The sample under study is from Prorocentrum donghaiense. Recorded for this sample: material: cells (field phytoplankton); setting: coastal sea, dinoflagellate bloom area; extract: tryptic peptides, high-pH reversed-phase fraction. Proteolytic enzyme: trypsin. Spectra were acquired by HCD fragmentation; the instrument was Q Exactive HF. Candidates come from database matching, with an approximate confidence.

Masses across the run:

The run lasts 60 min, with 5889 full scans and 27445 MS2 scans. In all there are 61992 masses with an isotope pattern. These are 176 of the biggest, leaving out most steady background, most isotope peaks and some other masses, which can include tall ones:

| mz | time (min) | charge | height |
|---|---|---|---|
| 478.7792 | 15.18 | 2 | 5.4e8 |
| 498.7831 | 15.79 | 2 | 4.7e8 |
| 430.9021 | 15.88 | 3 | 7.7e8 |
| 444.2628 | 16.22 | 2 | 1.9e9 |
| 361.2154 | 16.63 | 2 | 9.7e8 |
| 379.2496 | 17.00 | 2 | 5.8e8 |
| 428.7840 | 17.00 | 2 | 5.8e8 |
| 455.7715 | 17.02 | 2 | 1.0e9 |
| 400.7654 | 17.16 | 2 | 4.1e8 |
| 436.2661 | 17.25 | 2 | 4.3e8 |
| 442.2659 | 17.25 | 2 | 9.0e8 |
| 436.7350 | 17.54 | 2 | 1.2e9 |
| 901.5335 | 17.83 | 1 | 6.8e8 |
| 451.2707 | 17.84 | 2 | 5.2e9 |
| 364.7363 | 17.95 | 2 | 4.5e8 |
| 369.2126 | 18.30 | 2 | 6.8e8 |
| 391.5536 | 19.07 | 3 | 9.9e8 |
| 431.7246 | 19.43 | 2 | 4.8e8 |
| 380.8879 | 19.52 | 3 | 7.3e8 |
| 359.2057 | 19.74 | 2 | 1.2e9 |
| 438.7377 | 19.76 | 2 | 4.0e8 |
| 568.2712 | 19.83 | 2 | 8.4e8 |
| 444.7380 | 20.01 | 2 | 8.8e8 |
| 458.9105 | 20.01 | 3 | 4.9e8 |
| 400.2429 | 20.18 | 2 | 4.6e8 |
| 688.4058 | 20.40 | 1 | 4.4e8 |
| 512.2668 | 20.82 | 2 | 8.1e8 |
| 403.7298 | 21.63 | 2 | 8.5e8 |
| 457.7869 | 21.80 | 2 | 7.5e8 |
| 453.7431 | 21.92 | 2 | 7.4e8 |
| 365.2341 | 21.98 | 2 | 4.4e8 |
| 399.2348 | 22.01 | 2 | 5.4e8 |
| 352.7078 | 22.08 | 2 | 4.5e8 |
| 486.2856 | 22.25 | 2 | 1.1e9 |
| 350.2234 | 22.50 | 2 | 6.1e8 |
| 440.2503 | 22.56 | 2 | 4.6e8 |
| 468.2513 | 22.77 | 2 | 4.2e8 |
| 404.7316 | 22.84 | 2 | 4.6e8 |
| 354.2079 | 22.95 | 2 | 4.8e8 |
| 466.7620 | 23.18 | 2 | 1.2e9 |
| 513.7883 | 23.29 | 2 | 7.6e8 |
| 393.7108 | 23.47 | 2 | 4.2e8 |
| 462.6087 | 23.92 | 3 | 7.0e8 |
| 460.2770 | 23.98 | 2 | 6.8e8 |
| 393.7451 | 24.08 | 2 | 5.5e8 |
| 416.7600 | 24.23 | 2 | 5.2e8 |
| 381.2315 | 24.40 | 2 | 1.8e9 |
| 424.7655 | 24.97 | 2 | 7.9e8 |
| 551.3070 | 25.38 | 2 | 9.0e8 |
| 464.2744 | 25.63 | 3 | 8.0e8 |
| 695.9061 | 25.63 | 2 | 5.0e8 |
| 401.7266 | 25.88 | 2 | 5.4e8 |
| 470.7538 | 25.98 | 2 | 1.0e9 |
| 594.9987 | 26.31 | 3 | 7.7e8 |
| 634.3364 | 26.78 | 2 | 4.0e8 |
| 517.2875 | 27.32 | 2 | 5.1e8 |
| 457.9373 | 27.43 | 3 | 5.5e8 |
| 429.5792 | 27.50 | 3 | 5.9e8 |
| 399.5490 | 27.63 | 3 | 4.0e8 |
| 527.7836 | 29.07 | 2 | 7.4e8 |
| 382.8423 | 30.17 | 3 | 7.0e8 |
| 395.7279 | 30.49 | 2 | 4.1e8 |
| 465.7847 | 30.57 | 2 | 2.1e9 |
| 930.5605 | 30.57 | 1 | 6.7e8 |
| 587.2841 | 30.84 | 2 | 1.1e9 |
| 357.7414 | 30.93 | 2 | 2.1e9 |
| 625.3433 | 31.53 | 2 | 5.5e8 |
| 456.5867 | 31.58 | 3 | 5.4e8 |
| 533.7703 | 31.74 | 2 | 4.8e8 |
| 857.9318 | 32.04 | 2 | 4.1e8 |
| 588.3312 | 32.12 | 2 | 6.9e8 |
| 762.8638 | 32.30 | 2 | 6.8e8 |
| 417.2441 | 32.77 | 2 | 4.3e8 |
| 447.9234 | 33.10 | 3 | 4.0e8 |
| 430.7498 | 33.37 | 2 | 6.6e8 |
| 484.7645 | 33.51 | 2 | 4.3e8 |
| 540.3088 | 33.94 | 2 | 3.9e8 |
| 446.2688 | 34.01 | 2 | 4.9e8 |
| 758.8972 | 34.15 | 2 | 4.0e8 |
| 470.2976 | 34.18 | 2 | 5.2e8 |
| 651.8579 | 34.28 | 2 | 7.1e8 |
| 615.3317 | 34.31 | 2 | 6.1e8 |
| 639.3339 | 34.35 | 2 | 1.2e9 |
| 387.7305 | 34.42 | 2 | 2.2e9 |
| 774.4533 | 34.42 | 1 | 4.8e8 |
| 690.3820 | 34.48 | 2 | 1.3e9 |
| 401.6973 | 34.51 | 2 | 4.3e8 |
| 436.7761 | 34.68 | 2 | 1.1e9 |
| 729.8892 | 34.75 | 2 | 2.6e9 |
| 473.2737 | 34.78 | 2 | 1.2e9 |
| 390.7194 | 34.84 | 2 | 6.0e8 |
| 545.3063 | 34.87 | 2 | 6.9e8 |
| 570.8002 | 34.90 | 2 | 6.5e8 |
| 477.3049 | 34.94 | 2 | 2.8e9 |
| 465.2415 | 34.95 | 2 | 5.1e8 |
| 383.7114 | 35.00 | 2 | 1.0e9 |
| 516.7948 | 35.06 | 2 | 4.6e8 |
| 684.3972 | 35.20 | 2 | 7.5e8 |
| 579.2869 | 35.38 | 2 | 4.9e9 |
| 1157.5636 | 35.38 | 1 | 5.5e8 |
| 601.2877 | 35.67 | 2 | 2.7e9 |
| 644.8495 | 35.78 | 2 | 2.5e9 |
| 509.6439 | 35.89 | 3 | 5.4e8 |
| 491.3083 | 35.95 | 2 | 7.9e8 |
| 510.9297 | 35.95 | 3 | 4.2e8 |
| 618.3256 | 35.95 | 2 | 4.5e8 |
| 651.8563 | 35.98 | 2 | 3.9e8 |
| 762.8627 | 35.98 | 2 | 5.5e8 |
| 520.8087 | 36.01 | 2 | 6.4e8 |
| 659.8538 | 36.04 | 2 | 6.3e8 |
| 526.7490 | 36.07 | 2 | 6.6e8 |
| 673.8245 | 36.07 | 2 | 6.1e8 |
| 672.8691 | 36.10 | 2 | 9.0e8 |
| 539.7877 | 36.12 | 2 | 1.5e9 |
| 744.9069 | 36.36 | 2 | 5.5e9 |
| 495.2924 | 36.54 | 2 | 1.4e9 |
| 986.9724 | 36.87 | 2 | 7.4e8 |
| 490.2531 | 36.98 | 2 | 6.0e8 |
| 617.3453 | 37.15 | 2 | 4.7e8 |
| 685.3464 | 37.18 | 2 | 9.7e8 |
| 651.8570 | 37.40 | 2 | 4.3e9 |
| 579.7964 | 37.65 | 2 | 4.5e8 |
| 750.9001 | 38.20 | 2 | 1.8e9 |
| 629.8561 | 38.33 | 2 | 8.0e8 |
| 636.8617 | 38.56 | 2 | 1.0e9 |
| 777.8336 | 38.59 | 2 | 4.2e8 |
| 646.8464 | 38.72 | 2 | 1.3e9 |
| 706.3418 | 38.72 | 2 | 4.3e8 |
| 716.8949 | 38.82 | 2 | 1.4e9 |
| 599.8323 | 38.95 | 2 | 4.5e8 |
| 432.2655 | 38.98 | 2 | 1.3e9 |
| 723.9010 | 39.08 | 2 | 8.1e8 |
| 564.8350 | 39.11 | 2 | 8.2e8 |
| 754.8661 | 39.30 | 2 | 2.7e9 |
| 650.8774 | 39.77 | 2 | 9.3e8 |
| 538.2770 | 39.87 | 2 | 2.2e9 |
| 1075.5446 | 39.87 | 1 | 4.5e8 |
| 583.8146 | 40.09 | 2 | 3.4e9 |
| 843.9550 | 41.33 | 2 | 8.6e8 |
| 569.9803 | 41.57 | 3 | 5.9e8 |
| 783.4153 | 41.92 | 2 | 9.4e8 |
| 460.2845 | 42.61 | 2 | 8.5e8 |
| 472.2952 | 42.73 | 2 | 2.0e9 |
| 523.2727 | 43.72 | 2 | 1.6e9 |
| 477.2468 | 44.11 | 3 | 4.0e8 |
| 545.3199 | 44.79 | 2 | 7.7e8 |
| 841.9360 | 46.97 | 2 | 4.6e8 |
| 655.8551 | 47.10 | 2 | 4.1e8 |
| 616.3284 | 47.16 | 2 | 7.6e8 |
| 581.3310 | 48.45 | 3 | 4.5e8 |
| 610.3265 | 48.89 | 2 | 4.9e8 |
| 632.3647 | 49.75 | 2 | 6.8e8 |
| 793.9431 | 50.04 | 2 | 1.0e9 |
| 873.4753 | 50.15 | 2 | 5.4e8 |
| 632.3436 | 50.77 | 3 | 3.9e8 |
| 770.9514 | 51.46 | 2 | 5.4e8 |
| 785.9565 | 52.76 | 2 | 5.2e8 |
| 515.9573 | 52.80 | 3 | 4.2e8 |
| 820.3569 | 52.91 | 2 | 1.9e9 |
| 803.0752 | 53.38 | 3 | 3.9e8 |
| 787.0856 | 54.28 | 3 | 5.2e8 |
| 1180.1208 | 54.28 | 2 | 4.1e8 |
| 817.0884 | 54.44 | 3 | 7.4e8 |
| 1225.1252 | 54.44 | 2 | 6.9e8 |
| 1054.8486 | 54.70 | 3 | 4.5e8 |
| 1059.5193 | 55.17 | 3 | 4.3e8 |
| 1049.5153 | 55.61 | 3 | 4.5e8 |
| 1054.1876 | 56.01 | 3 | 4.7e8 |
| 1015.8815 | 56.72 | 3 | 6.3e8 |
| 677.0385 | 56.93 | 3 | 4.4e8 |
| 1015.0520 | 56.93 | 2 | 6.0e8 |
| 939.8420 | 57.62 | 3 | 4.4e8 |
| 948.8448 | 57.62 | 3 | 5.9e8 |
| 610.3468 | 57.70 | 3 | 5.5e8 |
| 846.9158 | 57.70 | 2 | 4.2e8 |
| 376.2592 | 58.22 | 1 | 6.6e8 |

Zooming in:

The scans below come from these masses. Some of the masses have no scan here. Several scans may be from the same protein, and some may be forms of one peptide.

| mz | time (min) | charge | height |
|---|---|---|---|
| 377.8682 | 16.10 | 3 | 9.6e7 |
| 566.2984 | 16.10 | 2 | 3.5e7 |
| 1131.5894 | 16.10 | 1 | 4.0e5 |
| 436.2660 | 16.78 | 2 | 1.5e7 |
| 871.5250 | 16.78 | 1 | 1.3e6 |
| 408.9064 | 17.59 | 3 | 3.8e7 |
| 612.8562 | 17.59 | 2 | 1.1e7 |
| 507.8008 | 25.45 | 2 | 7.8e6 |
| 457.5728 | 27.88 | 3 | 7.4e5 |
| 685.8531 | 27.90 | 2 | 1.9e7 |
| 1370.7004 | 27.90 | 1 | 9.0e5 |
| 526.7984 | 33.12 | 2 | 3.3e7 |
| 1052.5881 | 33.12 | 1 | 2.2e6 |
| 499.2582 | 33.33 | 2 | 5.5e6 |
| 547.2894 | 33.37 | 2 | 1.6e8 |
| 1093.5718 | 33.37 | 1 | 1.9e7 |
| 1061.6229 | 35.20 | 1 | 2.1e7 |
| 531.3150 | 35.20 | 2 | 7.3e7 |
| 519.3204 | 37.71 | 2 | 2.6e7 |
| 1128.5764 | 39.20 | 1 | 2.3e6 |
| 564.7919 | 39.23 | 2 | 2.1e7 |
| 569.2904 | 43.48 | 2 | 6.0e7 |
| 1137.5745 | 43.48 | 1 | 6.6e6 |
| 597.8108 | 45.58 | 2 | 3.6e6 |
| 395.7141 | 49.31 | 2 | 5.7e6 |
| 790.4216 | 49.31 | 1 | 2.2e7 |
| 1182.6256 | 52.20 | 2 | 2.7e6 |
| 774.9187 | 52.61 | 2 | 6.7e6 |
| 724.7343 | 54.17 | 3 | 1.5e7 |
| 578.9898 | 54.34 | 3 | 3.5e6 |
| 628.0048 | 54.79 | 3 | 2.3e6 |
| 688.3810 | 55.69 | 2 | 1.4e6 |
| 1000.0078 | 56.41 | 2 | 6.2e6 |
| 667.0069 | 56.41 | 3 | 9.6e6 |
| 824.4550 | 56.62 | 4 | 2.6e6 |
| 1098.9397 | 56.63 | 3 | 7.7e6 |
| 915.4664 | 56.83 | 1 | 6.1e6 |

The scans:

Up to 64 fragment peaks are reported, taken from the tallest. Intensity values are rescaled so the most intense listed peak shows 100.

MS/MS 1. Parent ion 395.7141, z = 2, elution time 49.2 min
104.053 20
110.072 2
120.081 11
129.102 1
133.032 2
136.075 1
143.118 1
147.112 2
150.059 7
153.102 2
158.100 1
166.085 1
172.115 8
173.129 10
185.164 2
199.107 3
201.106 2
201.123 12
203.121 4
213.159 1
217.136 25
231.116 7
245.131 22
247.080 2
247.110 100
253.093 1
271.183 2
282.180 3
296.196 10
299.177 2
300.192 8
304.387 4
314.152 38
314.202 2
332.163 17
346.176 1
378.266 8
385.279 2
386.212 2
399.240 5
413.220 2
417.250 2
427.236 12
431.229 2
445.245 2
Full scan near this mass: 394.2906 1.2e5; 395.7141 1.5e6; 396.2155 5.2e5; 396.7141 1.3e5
Annotation:
y1 150.059
y2 247.110
y3 346.176
b2 245.131
b3 332.163
b4 445.245
b3-18 314.152
b4-18 427.236
a2 217.136
a4 417.250
LS-28 internal 173.129
IV-28 internal 185.164
LS internal 201.123
IV internal 213.159
SIV-18 internal 282.180
SIV internal 300.192
Imm-M 104.053
Top candidate: MLSIVPM
Estimated confidence: 0.95
Protein: Isopropylmalate dehydrogenase-like domain-containing protein (PCOR1329_LOCUS38274, A0ABN9TE90, Prorocentrum cordatum)

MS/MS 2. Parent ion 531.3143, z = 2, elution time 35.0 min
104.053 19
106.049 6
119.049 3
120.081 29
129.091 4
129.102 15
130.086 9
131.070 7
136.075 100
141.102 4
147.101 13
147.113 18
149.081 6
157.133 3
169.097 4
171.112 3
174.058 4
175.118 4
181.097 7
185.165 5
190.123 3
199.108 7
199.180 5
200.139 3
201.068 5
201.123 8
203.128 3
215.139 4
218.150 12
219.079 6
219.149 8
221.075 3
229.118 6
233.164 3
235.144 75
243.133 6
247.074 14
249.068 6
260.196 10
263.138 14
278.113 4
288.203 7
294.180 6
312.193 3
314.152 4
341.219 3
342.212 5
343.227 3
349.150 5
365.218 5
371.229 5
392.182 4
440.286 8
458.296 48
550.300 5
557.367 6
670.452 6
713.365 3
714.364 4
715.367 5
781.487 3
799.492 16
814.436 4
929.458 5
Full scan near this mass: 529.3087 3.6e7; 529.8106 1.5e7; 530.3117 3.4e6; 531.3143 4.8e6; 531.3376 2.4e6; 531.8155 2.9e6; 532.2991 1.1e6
Annotation:
y1 147.113
y2 260.196
y4 458.296
y5 557.367
y6 670.452
y7 799.492
b2 263.138
b3 392.182
y1-18 129.102
y1-17 130.086
y4-18 440.286
y7-18 781.487
a2 235.144
PT-28 internal 171.112
PT-18 internal 181.097
PT internal 199.108
VE-28 internal 201.123
TI internal 215.139
VE internal 229.118
EL internal 243.133
PTI-18 internal 294.180
PTI internal 312.193
Imm-Y 136.075
Top candidate: YVELVPTIK
Estimated confidence: 0.99
Protein: FAD-binding FR-type domain-containing protein (PCOR1329_LOCUS68538, A0ABN9WLQ7, Prorocentrum cordatum)

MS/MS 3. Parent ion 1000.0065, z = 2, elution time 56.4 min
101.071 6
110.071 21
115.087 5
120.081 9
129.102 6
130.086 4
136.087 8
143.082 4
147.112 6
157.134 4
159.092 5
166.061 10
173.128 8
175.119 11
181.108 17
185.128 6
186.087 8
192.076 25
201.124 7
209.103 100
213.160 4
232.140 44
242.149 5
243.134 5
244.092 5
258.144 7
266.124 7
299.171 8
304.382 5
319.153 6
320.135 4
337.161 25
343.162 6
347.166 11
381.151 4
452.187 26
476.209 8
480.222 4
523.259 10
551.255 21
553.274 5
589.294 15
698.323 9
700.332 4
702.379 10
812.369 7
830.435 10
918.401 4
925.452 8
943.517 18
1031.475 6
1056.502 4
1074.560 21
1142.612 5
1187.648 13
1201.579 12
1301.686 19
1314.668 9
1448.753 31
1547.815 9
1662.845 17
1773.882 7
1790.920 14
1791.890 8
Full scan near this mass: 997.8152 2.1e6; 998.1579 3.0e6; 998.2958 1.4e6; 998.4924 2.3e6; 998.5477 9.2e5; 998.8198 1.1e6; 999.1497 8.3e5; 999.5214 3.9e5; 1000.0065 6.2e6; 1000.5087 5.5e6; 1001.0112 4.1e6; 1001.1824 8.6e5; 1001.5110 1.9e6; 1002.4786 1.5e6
Annotation:
y1 175.119
y2 232.140
y3 347.166
y4 476.209
y5 589.294
y6 702.379
y7 830.435
y8 943.517
y9 1074.560
y10 1187.648
y11 1301.686
y12 1448.753
y13 1547.815
y14 1662.845
y15 1790.920
b2 209.103
b3 337.161
b4 452.187
b5 551.255
b6 698.323
b7 812.369
b8 925.452
b9 1056.502
y15-17 1773.882
b3-18 319.153
b3-17 320.135
a2 181.108
a5 523.259
LQ internal 242.149
LE internal 243.134
QD internal 244.092
HQ internal 266.124
QDV internal 343.162
HQD internal 381.151
HQDV internal 480.222
Imm-Q 101.071
Imm-H 110.071
Imm-F 120.081
Top candidate: AHQDVFNLMLQILEDGR
Estimated confidence: 0.75
Alternatives: other (prob. 0.25)

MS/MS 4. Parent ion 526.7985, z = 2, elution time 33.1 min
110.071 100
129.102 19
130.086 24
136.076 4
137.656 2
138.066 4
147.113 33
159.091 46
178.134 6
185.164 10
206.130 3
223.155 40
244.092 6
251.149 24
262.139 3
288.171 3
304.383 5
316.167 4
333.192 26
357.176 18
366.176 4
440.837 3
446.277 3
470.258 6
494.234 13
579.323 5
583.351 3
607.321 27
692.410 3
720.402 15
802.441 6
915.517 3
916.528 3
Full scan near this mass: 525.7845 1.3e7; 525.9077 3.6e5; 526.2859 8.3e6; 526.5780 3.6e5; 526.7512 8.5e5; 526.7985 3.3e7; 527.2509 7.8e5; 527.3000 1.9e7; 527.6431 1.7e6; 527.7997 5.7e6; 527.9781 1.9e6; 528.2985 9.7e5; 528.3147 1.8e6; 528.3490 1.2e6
Annotation:
y1 147.113
y2 333.192
y3 446.277
y6 802.441
y7 915.517
b2 251.149
b3 366.176
b4 494.234
b5 607.321
b6 720.402
y1-18 129.102
y1-17 130.086
y2-17 316.167
a2 223.155
a5 579.323
a6 692.410
DQ internal 244.092
IDQ internal 357.176
IDQL internal 470.258
Imm-H 110.071
Imm-W 159.091
y7 13C 916.528
Top candidate: HIDQLLWK
Estimated confidence: 0.99
Protein: PH domain-containing protein (PCOR1329_LOCUS55202, A0ABN9V6T8, Prorocentrum cordatum)

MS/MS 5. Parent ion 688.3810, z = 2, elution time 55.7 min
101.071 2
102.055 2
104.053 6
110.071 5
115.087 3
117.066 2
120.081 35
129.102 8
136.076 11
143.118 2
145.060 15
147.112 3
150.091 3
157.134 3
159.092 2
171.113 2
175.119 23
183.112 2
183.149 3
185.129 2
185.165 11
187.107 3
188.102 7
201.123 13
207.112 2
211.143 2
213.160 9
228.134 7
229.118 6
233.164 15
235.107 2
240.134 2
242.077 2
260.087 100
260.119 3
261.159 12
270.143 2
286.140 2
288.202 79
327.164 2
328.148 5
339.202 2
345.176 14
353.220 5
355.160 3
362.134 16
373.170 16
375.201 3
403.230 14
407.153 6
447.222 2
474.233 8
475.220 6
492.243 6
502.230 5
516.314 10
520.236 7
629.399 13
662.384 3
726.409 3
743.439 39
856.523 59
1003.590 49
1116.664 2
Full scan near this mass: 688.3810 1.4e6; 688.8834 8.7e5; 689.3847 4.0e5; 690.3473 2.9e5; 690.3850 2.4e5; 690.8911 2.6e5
Annotation:
y1 175.119
y2 288.202
y3 403.230
y4 516.314
y5 629.399
y6 743.439
y7 856.523
y8 1003.590
b2 145.060
b3 260.087
b4 373.170
b5 520.236
y6-17 726.409
b3-18 242.077
b4-18 355.160
b5-18 502.230
a2 117.066
a4 345.176
a5 492.243
DL-28 internal 201.123
LN internal 228.134
DL internal 229.118
LF-28 internal 233.164
LF internal 261.159
GDL internal 286.140
FLN internal 375.201
Imm-F 120.081
Top candidate: SGDLFLNLLDLR
Estimated confidence: 0.99
Protein: PAS domain-containing protein (PCOR1329_LOCUS2448, A0ABN9PFC1, Prorocentrum cordatum)

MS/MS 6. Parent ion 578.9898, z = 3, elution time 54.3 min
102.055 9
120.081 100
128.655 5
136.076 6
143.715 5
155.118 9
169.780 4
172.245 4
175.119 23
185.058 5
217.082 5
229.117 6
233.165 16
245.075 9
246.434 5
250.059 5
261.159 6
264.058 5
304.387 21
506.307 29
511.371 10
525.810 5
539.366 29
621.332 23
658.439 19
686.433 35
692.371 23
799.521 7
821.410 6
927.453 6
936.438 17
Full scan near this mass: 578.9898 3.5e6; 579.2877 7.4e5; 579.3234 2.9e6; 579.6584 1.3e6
Annotation:
y1 175.119
y4 506.307
y5 621.332
y6 692.371
y7 821.410
y8 936.438
b5 539.366
b6 686.433
b7 799.521
a5 511.371
a6 658.439
DE-28 internal 217.082
ID internal 229.117
LF-28 internal 233.165
DE internal 245.075
LF internal 261.159
Imm-E 102.055
Imm-F 120.081
Top candidate: RGLVLFIDEADAFLR
Estimated confidence: 0.99
Protein: AAA+ ATPase domain-containing protein (PCOR1329_LOCUS18926, A0ABN9RCV9, Prorocentrum cordatum)

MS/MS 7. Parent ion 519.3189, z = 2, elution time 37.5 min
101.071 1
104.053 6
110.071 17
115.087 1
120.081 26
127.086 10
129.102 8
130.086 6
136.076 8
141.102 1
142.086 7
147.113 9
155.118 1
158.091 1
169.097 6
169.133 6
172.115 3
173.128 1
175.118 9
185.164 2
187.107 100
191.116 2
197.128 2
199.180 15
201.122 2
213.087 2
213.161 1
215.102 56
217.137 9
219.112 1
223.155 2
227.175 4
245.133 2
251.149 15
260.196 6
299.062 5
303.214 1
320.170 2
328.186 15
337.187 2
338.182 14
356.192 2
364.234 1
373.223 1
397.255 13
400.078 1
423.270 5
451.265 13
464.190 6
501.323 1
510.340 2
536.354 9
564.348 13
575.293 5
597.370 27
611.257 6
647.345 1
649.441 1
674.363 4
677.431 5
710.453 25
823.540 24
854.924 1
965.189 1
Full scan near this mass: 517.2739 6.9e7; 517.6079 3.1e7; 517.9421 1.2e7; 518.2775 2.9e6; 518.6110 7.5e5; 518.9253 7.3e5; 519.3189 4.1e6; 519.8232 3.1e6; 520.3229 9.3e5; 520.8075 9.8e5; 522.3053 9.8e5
Annotation:
y1 147.113
y2 260.196
y3 397.255
y4 510.340
y5 597.370
y6 710.453
y7 823.540
b2 215.102
b3 328.186
y1-18 129.102
y1-17 130.086
a2 187.107
LS-28 internal 173.128
VL-28 internal 185.164
LL-28 internal 199.180
LS internal 201.122
VL internal 213.161
LH-28 internal 223.155
LL internal 227.175
LH internal 251.149
SLH-18 internal 320.170
SLH internal 338.182
LHL internal 364.234
LSLH internal 451.265
Imm-H 110.071
Top candidate: DVLLSLHLK
Estimated confidence: 0.98
Protein: Isopropylmalate dehydrogenase-like domain-containing protein (PCOR1329_LOCUS38274, A0ABN9TE90, Prorocentrum cordatum)

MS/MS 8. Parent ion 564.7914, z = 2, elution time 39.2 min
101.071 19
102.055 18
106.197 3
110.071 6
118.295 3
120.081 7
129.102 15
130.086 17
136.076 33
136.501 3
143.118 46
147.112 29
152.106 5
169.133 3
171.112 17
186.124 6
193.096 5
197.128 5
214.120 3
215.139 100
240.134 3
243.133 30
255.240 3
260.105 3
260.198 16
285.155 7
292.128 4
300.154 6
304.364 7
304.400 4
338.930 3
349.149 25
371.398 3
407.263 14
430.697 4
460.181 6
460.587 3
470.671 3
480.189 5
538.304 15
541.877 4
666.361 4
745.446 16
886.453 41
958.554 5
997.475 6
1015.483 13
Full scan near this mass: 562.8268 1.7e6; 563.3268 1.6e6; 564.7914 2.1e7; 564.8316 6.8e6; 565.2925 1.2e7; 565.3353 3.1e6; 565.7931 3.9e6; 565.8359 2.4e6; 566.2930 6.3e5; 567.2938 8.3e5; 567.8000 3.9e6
Annotation:
y1 147.112
y2 260.198
y3 407.263
y4 538.304
y5 666.361
y7 886.453
y8 1015.483
b2 243.133
b3 300.154
y1-18 129.102
y1-17 130.086
y8-18 997.475
a2 215.139
QM internal 260.105
YQ internal 292.128
GYQ internal 349.149
GYQM internal 480.189
Imm-Q 101.071
Imm-E 102.055
Imm-F 120.081
Imm-Y 136.076
Top candidate: LEGYQMFLK
Estimated confidence: 0.99
Protein: Protein translocase subunit SecA (PCOR1329_LOCUS881, A0ABN9P939, Prorocentrum cordatum)

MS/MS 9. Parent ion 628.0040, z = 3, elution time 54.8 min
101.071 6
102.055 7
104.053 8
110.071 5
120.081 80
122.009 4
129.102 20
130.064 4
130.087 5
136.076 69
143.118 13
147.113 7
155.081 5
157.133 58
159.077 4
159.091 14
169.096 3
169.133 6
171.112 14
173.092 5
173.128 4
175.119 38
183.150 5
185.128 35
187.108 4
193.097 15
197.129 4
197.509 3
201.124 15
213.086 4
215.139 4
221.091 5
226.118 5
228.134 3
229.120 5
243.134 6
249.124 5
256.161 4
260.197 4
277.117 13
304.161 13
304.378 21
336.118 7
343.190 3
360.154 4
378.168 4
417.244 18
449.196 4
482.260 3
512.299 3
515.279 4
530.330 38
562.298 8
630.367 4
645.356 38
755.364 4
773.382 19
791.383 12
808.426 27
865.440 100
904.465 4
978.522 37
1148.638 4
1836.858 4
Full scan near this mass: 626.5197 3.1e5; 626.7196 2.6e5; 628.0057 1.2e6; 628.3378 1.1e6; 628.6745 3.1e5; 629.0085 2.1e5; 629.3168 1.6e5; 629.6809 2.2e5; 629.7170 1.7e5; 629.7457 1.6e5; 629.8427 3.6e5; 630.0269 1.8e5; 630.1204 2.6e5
Annotation:
y1 175.119
y2 304.161
y3 417.244
y4 530.330
y5 645.356
y6 808.426
y7 865.440
y8 978.522
y10 1148.638
b2 185.128
b8 791.383
b9 904.465
b8-18 773.382
a2 157.133
GI-28 internal 143.118
TA-18 internal 155.081
TG internal 159.077
GI internal 171.112
TA internal 173.092
GY-28 internal 193.097
DL-28 internal 201.124
LE-28 internal 215.139
GY internal 221.091
DL internal 229.120
LE internal 243.134
FE-28 internal 249.124
FE internal 277.117
GYD internal 336.118
FET-18 internal 360.154
FET internal 378.168
Imm-E 102.055
Imm-F 120.081
Imm-Y 136.076
Top candidate: ALFETATGILGYDLLER
Estimated confidence: 0.99
Protein: Malonyl-CoA:ACP transacylase (MAT) domain-containing protein (PCOR1329_LOCUS6904, A0ABN9Q0V8, Prorocentrum cordatum)

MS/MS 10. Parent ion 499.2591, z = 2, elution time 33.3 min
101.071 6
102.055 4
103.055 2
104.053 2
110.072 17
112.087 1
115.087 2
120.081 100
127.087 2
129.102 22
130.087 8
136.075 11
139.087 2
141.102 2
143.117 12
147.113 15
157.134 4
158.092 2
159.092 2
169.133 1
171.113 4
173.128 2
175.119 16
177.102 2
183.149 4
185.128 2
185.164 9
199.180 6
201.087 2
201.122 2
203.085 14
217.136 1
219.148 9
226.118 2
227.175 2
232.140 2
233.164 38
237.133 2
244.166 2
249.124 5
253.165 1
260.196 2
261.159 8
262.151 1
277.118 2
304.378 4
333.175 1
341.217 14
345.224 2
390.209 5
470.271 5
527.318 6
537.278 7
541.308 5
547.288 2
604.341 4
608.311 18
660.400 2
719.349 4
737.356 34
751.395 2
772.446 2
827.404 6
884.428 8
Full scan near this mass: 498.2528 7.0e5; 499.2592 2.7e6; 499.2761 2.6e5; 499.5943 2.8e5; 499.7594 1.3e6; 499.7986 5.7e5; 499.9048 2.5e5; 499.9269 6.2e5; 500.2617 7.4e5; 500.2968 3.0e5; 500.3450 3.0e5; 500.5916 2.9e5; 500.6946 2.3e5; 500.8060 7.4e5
Annotation:
y1 175.119
y2 262.151
y4 537.278
y6 737.356
y7 884.428
b2 261.159
b5 608.311
y1-17 158.092
a2 233.164
EA internal 201.087
FE-28 internal 249.124
FE internal 277.118
Imm-Q 101.071
Imm-E 102.055
Imm-R-17 112.087
Imm-F 120.081
Top candidate: LFEAFQSR
Estimated confidence: 0.99
Protein: U3 small nucleolar RNA-associated protein 25 (PCOR1329_LOCUS53188, A0ABN9UZL5, Prorocentrum cordatum)

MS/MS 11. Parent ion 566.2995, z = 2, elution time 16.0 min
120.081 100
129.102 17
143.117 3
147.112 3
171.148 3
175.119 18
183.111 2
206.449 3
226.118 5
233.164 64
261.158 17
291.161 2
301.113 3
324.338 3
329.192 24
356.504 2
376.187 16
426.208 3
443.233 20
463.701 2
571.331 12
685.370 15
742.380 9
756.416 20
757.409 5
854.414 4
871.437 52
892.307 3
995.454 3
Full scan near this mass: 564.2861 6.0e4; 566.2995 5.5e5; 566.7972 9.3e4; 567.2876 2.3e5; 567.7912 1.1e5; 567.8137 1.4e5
Annotation:
y1 175.119
y3 329.192
y4 443.233
y5 571.331
y6 685.370
y7 756.416
y8 871.437
b2 261.158
b3 376.187
y4-17 426.208
y8-17 854.414
a2 233.164
DAN internal 301.113
Imm-F 120.081
Top candidate: FLDANKNPGR
Estimated confidence: 0.99
Protein: Isopropylmalate dehydrogenase-like domain-containing protein (PCOR1329_LOCUS38274, A0ABN9TE90, Prorocentrum cordatum)

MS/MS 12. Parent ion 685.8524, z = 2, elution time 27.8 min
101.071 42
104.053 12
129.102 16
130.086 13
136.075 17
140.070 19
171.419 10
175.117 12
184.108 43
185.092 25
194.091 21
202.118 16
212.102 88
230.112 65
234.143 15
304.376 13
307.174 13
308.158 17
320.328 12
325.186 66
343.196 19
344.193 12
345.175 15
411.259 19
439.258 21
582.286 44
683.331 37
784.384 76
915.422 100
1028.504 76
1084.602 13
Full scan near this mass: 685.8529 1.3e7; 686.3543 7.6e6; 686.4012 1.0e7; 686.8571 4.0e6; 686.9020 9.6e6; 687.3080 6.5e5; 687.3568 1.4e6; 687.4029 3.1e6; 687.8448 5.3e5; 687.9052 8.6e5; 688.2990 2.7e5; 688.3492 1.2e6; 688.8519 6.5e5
Annotation:
y2 234.143
y5 582.286
y6 683.331
y7 784.384
y8 915.422
y9 1028.504
b2 230.112
b3 343.196
y1-18 129.102
y1-17 130.086
y3-18 344.193
y3-17 345.175
b2-18 212.102
b3-18 325.186
b4-17 439.258
a1 101.071
a2 202.118
Imm-M 104.053
Imm-Y 136.075
Top candidate: QTIIMTTGYQSK
Estimated confidence: 0.99
Protein: RNA helicase (PCOR1329_LOCUS73446, A0ABN9X8K8, Prorocentrum cordatum)

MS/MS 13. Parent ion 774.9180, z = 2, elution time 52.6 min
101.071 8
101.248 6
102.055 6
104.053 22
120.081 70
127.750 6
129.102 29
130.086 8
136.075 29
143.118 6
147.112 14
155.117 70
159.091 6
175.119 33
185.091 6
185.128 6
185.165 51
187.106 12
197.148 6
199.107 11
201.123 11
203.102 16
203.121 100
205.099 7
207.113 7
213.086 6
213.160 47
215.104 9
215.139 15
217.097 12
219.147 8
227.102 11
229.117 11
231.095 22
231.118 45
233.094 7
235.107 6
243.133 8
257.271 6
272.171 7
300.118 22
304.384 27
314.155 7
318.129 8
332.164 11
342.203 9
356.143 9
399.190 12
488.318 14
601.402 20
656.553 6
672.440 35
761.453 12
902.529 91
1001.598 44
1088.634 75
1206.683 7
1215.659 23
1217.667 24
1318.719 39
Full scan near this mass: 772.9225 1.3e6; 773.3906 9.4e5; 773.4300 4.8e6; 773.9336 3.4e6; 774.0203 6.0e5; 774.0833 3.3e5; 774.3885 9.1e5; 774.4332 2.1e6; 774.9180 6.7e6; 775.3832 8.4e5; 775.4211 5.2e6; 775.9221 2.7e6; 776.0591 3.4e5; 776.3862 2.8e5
Annotation:
y1 175.119
y4 488.318
y5 601.402
y6 672.440
y8 902.529
y9 1001.598
y10 1088.634
y11 1217.667
y12 1318.719
b2 231.118
b3 332.164
b3-18 314.155
a2 203.121
AL internal 185.128
SV internal 187.106
LS internal 201.123
TE-28 internal 203.102
MT-28 internal 205.099
TE-18 internal 213.086
VE internal 229.117
TE internal 231.095
MT internal 233.094
TES-18 internal 300.118
TES internal 318.129
Imm-E 102.055
Imm-M 104.053
Top candidate: VMTESVETALSLLR
Estimated confidence: 0.99
Protein: Lon protease homolog (PCOR1329_LOCUS36523, A0ABN9T8E7, Prorocentrum cordatum)

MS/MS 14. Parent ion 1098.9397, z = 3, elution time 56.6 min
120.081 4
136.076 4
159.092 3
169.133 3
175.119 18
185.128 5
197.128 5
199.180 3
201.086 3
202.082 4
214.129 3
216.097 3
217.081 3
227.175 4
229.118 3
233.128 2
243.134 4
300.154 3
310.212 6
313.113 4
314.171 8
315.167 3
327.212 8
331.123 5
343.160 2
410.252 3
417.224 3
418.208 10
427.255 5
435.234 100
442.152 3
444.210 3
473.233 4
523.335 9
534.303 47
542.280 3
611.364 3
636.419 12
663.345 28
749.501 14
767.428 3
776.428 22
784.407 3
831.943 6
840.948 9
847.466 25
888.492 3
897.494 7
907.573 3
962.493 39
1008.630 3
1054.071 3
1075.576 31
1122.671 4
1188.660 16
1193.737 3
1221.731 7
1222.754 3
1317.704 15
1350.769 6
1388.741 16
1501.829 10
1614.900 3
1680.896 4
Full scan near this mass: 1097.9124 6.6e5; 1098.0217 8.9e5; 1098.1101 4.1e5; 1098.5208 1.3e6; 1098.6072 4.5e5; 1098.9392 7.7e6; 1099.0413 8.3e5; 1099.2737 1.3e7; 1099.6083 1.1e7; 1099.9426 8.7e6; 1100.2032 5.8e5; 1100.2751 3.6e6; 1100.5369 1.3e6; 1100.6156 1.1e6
Annotation:
y1 175.119
y3 435.234
y4 534.303
y5 663.345
y6 776.428
y7 847.466
y8 962.493
y9 1075.576
y10 1188.660
y11 1317.704
y12 1388.741
y13 1501.829
y14 1614.900
b3 327.212
b5 523.335
b6 636.419
b7 749.501
b9 907.573
b11 1122.671
b12 1221.731
b12^2 611.364
b13 1350.769
b16 1680.896
b16^2 840.948
b17^2 897.494
b20^2 1054.071
y3-18 417.224
y3-17 418.208
y8-17^2 473.233
b15-18^2 767.428
b16-18^2 831.943
b17-18^2 888.492
a12 1193.737
PV-28 internal 169.133
LA internal 185.128
PV internal 197.128
LI-28 internal 199.180
AE internal 201.086
NS internal 202.082
GR internal 214.129
TN internal 216.097
SE internal 217.081
LI internal 227.175
VE internal 229.118
EI internal 243.134
LDA internal 300.154
PVL internal 310.212
ENS-18 internal 313.113
LAE internal 314.171
TNV internal 315.167
ENS internal 331.123
NVE internal 343.160
GRPV internal 410.252
EILA internal 427.255
TNVE internal 444.210
Imm-Y 136.076
Top candidate: IGRPVLIGTTNVENSEILAELLDALEVPYR
Estimated confidence: 0.99
Protein: a variant or close relative of Protein translocase subunit SecA (PCOR1329_LOCUS881, A0ABN9P939, Prorocentrum cordatum)

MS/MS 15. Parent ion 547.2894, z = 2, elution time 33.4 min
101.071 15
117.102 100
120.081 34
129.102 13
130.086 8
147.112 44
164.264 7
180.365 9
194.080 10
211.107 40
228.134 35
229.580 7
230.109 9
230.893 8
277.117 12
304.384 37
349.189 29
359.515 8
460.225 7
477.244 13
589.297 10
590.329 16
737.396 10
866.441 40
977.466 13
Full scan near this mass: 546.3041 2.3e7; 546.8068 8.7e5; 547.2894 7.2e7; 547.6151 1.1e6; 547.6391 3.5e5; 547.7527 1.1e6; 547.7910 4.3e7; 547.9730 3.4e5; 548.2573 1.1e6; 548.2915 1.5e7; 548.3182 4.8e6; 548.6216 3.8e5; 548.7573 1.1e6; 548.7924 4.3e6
Annotation:
y1 147.112
y3 349.189
y4 477.244
y5 590.329
y6 737.396
y7 866.441
b2 228.134
y1-18 129.102
y1-17 130.086
y4-17 460.225
y8-17 977.466
b2-17 211.107
EF internal 277.117
Imm-Q 101.071
Imm-F 120.081
Top candidate: VQEFLQAMK
Estimated confidence: 0.99
Protein: a variant or close relative of FAD-binding FR-type domain-containing protein (PCOR1329_LOCUS68538, A0ABN9WLQ7, Prorocentrum cordatum)

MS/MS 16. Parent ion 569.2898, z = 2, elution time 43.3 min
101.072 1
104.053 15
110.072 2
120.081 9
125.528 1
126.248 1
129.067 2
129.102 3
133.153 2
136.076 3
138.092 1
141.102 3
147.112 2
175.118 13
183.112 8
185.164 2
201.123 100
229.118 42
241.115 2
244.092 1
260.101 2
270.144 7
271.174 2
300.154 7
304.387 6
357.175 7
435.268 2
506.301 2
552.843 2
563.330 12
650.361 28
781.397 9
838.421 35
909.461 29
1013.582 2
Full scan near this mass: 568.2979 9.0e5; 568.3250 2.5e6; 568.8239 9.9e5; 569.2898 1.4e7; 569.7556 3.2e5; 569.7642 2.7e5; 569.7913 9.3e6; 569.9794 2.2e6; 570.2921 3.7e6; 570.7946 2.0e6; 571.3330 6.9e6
Annotation:
y1 175.118
y3 435.268
y4 506.301
y5 563.330
y6 650.361
y7 781.397
y8 838.421
y9 909.461
b2 229.118
b3 300.154
b4 357.175
y2-17 271.174
a2 201.123
AG-28 internal 101.072
AG internal 129.067
Imm-M 104.053
Imm-F 120.081
Top candidate: DLAGMSGAFLR
Estimated confidence: 0.99
Protein: RRM domain-containing protein (PCOR1329_LOCUS35297, A0ABN9T510, Prorocentrum cordatum)

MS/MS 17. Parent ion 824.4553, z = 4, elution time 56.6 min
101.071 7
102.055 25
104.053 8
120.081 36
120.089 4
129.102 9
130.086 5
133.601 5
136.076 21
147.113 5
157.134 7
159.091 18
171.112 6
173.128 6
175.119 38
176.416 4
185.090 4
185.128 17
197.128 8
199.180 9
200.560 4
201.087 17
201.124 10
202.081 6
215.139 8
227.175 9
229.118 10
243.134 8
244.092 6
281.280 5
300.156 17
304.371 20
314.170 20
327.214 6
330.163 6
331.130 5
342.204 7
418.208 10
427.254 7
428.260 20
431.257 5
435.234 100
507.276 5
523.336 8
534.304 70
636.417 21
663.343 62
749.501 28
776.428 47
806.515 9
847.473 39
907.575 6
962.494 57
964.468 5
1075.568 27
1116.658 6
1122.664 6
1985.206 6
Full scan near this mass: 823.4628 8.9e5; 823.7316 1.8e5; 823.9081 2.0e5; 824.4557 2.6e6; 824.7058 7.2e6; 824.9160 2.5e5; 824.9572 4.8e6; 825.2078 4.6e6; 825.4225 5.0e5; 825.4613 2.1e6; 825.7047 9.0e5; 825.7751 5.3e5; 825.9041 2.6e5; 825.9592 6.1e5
The same neutral mass as scan 14, in a different charge state and at about the same time. Recurring here: that scan's y1, y3, y4, y5, y6, y7, y8 and y9.
Annotation:
y1 175.119
y3 435.234
y4 534.304
y5 663.343
y6 776.428
y7 847.473
y8 962.494
y9 1075.568
b2 171.112
b3 327.214
b5 523.336
b6 636.417
b7 749.501
b8 806.515
b9 907.575
b11 1122.664
y3-17 418.208
LA-28 internal 157.134
LA internal 185.128
PV internal 197.128
LI-28 internal 199.180
AE internal 201.087
VE-28 internal 201.124
NS internal 202.081
EI-28 internal 215.139
LI internal 227.175
VE internal 229.118
EI internal 243.134
EN internal 244.092
LDA internal 300.156
LAE internal 314.170
SEI internal 330.163
LLD internal 342.204
EILA internal 427.254
Imm-E 102.055
Imm-Y 136.076
Top candidate: IGRPVLIGTTNVENSEILAELLDALEVPYR
Estimated confidence: 0.99
Protein: a variant or close relative of Protein translocase subunit SecA (PCOR1329_LOCUS881, A0ABN9P939, Prorocentrum cordatum)

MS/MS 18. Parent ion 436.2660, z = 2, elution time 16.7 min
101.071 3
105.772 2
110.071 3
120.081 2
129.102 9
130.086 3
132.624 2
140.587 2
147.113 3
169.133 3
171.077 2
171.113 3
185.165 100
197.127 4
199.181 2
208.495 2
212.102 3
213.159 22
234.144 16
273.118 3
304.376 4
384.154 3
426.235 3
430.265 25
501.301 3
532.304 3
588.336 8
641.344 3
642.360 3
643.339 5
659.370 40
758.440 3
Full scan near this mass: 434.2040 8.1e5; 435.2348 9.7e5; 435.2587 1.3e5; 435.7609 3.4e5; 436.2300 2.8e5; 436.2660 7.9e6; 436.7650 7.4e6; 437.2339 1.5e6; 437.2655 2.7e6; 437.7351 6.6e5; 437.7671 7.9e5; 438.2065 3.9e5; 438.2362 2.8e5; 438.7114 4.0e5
Annotation:
y1 147.113
y2 234.144
y4 430.265
y5 501.301
y6 588.336
y7 659.370
y8 758.440
b2 213.159
y1-18 129.102
y1-17 130.086
a2 185.165
PV-28 internal 169.133
VA internal 171.113
PV internal 197.127
Top candidate: LVASAPVSK
Estimated confidence: 0.99
Protein: SMP-30/Gluconolactonase/LRE-like region domain-containing protein (PCOR1329_LOCUS50482, A0ABN9UQ41, Prorocentrum cordatum)

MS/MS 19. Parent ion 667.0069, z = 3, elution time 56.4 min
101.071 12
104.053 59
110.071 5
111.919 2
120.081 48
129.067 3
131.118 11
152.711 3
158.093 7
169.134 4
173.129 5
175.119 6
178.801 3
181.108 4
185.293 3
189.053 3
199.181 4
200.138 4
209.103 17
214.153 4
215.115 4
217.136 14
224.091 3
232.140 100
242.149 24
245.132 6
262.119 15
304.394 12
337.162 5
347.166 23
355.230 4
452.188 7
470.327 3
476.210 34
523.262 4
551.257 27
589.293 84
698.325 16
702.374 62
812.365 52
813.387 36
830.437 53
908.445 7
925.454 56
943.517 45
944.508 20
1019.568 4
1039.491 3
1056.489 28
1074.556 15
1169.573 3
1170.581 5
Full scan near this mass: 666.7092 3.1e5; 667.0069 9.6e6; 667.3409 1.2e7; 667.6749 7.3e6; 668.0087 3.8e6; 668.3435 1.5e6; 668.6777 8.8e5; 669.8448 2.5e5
Annotation:
y1 175.119
y2 232.140
y3 347.166
y4 476.210
y5 589.293
y6 702.374
y7 830.437
y8 943.517
y9 1074.556
b2 209.103
b3 337.162
b4 452.188
b5 551.257
b6 698.325
b7 812.365
b8 925.454
b9 1056.489
b10 1169.573
y1-17 158.093
y2-17 215.115
a2 181.108
a5 523.262
LQ-28 internal 214.153
LM-28 internal 217.136
LQ internal 242.149
LM internal 245.132
FN internal 262.119
Imm-Q 101.071
Imm-M 104.053
Imm-H 110.071
Imm-F 120.081
Top candidate: AHQDVFNLMLQILEDGR
Estimated confidence: 0.75
Alternatives: other (prob. 0.25)

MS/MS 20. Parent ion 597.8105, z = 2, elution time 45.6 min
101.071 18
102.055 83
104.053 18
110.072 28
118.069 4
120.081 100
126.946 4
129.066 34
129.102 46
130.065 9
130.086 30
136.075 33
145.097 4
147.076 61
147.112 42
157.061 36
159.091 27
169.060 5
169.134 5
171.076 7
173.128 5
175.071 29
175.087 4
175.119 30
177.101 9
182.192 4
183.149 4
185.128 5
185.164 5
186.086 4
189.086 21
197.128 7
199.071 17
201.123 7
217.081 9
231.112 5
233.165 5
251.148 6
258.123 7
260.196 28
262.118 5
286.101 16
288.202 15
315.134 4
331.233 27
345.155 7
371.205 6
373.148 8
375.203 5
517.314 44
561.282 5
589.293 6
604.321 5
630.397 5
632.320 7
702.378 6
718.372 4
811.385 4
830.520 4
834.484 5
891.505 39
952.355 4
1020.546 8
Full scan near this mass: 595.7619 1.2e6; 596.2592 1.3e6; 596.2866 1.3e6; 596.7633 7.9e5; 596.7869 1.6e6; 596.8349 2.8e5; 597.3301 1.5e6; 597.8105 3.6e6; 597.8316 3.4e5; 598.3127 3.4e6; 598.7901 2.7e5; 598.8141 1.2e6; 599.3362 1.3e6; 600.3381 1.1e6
Annotation:
y1 147.112
y2 260.196
y3 331.233
y4 517.314
y5 630.397
y7 834.484
y8 891.505
y9 1020.546
b2 175.071
y1-18 129.102
y1-17 130.086
b2-18 157.061
b3-18 286.101
a2 147.076
precursor-17^2 589.293
AL internal 185.128
SE-28 internal 189.086
SE-18 internal 199.071
SE internal 217.081
WA internal 258.123
GGF internal 262.118
IWA internal 371.205
GGFI internal 375.203
Imm-E 102.055
Imm-F 120.081
Imm-W 159.091
Top candidate: SSEGGFIWALK
Estimated confidence: 0.99
Protein: Isopropylmalate dehydrogenase-like domain-containing protein (PCOR1329_LOCUS38274, A0ABN9TE90, Prorocentrum cordatum)

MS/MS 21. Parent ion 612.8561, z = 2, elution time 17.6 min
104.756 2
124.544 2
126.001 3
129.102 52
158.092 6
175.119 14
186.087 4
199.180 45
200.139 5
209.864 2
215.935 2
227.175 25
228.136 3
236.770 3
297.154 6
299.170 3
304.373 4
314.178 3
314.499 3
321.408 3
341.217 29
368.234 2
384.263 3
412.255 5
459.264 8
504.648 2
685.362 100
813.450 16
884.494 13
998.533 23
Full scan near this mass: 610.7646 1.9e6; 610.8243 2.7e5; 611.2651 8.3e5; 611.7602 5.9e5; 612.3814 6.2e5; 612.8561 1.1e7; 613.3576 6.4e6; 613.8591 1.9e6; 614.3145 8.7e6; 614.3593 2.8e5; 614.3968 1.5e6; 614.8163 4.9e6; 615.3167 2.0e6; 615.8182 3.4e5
Annotation:
y1 175.119
y4 459.264
y6 685.362
y7 813.450
y8 884.494
y9 998.533
b2 227.175
b3 341.217
b4 412.255
y1-17 158.092
a2 199.180
a4 384.263
NA internal 186.087
AK internal 200.139
LN internal 228.136
LNA internal 299.170
Top candidate: LLNAKPENVAR
Estimated confidence: 0.99
Protein: Protein translocase subunit SecA (PCOR1329_LOCUS881, A0ABN9P939, Prorocentrum cordatum)

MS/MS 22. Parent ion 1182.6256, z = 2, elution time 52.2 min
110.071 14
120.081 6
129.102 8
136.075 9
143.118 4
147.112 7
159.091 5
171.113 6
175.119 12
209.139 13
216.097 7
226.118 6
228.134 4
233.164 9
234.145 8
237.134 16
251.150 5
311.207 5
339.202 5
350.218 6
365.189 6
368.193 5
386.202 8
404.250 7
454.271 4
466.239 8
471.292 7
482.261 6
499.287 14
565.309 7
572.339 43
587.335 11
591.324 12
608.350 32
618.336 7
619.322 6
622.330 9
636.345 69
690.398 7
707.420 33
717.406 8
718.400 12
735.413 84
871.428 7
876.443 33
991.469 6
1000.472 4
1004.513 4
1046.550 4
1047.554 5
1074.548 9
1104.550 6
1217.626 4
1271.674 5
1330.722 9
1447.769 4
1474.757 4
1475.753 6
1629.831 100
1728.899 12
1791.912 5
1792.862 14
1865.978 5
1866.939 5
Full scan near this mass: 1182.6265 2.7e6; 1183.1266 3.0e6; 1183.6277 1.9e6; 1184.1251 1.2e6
Annotation:
y1 175.119
y5 587.335
y8 876.443
y9 991.469
y10 1104.550
y11 1217.626
y12 1330.722
y15 1629.831
y16 1728.899
b2 171.113
b4 386.202
b5 499.287
b6 636.345
b7 735.413
b4-18 368.193
b5-17 482.261
b6-18 618.336
b6-17 619.322
b7-18 717.406
a2 143.118
a5 471.292
a6 608.350
a7 707.420
HV-28 internal 209.139
TN internal 216.097
NL internal 228.134
HV internal 237.134
LH internal 251.150
LHV internal 350.218
TNLH internal 466.239
Imm-H 110.071
Top candidate: GITNLHVPSDIIIDASMPAMIR
Estimated confidence: 0.99
Protein: Isopropylmalate dehydrogenase-like domain-containing protein (PCOR1329_LOCUS38274, A0ABN9TE90, Prorocentrum cordatum)

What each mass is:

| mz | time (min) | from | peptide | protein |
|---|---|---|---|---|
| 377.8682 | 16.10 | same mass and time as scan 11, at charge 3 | FLDANKNPGR | Isopropylmalate dehydrogenase-like domain-containing protein (A0ABN9TE90) |
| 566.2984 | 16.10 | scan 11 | FLDANKNPGR | Isopropylmalate dehydrogenase-like domain-containing protein (A0ABN9TE90) |
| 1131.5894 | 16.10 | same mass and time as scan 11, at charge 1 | FLDANKNPGR | Isopropylmalate dehydrogenase-like domain-containing protein (A0ABN9TE90) |
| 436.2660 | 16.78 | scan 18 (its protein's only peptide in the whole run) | LVASAPVSK | SMP-30/Gluconolactonase/LRE-like region domain-containing protein (A0ABN9UQ41) (rests on one peptide) |
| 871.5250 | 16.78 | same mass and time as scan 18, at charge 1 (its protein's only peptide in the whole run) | LVASAPVSK | SMP-30/Gluconolactonase/LRE-like region domain-containing protein (A0ABN9UQ41) (rests on one peptide) |
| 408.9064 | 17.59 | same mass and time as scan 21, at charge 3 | LLNAKPENVAR | Protein translocase subunit SecA (A0ABN9P939) |
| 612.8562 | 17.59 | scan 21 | LLNAKPENVAR | Protein translocase subunit SecA (A0ABN9P939) |
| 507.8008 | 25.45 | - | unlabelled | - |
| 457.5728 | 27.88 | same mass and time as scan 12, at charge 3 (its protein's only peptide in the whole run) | QTIIMTTGYQSK | RNA helicase (A0ABN9X8K8) (rests on one peptide) |
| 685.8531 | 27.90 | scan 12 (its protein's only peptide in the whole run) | QTIIMTTGYQSK | RNA helicase (A0ABN9X8K8) (rests on one peptide) |
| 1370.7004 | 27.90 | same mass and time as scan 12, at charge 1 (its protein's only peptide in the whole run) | QTIIMTTGYQSK | RNA helicase (A0ABN9X8K8) (rests on one peptide) |
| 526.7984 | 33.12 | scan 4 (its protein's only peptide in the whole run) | HIDQLLWK | PH domain-containing protein (A0ABN9V6T8) (rests on one peptide) |
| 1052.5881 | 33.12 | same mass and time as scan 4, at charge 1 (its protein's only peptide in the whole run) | HIDQLLWK | PH domain-containing protein (A0ABN9V6T8) (rests on one peptide) |
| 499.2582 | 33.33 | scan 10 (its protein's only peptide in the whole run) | LFEAFQSR | U3 small nucleolar RNA-associated protein 25 (A0ABN9UZL5) (rests on one peptide) |
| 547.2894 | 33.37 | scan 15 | VQEFLQAMK | a variant or close relative of FAD-binding FR-type domain-containing protein (A0ABN9WLQ7) |
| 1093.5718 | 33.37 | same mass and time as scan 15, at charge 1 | VQEFLQAMK | a variant or close relative of FAD-binding FR-type domain-containing protein (A0ABN9WLQ7) |
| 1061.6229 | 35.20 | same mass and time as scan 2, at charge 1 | YVELVPTIK | FAD-binding FR-type domain-containing protein (A0ABN9WLQ7) |
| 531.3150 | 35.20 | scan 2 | YVELVPTIK | FAD-binding FR-type domain-containing protein (A0ABN9WLQ7) |
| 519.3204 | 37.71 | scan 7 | DVLLSLHLK | Isopropylmalate dehydrogenase-like domain-containing protein (A0ABN9TE90) |
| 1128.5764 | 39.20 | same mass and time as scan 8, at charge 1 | LEGYQMFLK | Protein translocase subunit SecA (A0ABN9P939) |
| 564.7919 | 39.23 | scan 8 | LEGYQMFLK | Protein translocase subunit SecA (A0ABN9P939) |
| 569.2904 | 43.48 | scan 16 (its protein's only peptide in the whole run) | DLAGMSGAFLR | RRM domain-containing protein (A0ABN9T510) (rests on one peptide) |
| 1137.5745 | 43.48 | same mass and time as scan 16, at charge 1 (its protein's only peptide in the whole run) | DLAGMSGAFLR | RRM domain-containing protein (A0ABN9T510) (rests on one peptide) |
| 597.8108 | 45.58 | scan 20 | SSEGGFIWALK | Isopropylmalate dehydrogenase-like domain-containing protein (A0ABN9TE90) |
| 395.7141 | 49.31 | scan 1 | MLSIVPM | Isopropylmalate dehydrogenase-like domain-containing protein (A0ABN9TE90) |
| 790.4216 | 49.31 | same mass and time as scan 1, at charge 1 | MLSIVPM | Isopropylmalate dehydrogenase-like domain-containing protein (A0ABN9TE90) |
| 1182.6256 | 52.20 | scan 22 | GITNLHVPSDIIIDASMPAMIR | Isopropylmalate dehydrogenase-like domain-containing protein (A0ABN9TE90) |
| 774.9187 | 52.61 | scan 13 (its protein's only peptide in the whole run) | VMTESVETALSLLR | Lon protease homolog (A0ABN9T8E7) (rests on one peptide) |
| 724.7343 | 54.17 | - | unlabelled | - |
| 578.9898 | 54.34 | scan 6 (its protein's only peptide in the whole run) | RGLVLFIDEADAFLR | AAA+ ATPase domain-containing protein (A0ABN9RCV9) (rests on one peptide) |
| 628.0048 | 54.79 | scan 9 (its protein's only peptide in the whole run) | ALFETATGILGYDLLER | Malonyl-CoA:ACP transacylase (MAT) domain-containing protein (A0ABN9Q0V8) (rests on one peptide) |
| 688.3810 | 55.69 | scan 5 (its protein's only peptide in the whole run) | SGDLFLNLLDLR | PAS domain-containing protein (A0ABN9PFC1) (rests on one peptide) |
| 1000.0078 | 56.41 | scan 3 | AHQDVFNLMLQILEDGR (uncertain) | - |
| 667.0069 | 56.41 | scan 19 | AHQDVFNLMLQILEDGR (uncertain) | - |
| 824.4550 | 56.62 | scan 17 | IGRPVLIGTTNVENSEILAELLDALEVPYR | a variant or close relative of Protein translocase subunit SecA (A0ABN9P939) |
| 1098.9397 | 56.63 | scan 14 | IGRPVLIGTTNVENSEILAELLDALEVPYR | a variant or close relative of Protein translocase subunit SecA (A0ABN9P939) |
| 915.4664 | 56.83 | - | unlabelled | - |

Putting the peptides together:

- Scans 1, 7, 11, 20 and 22: 5 peptides of Isopropylmalate dehydrogenase-like domain-containing protein (PCOR1329_LOCUS38274, A0ABN9TE90, Prorocentrum cordatum). These scans cover residues 197-207, 589-597, 679-700, 908-914 and 983-992 of its 1047 residues.
- Scans 2 and 15: 2 peptides of FAD-binding FR-type domain-containing protein (PCOR1329_LOCUS68538, A0ABN9WLQ7, Prorocentrum cordatum) or of its close relatives.
- Scans 8, 14, 17 and 21: 3 peptides of Protein translocase subunit SecA (PCOR1329_LOCUS881, A0ABN9P939, Prorocentrum cordatum) or of its close relatives.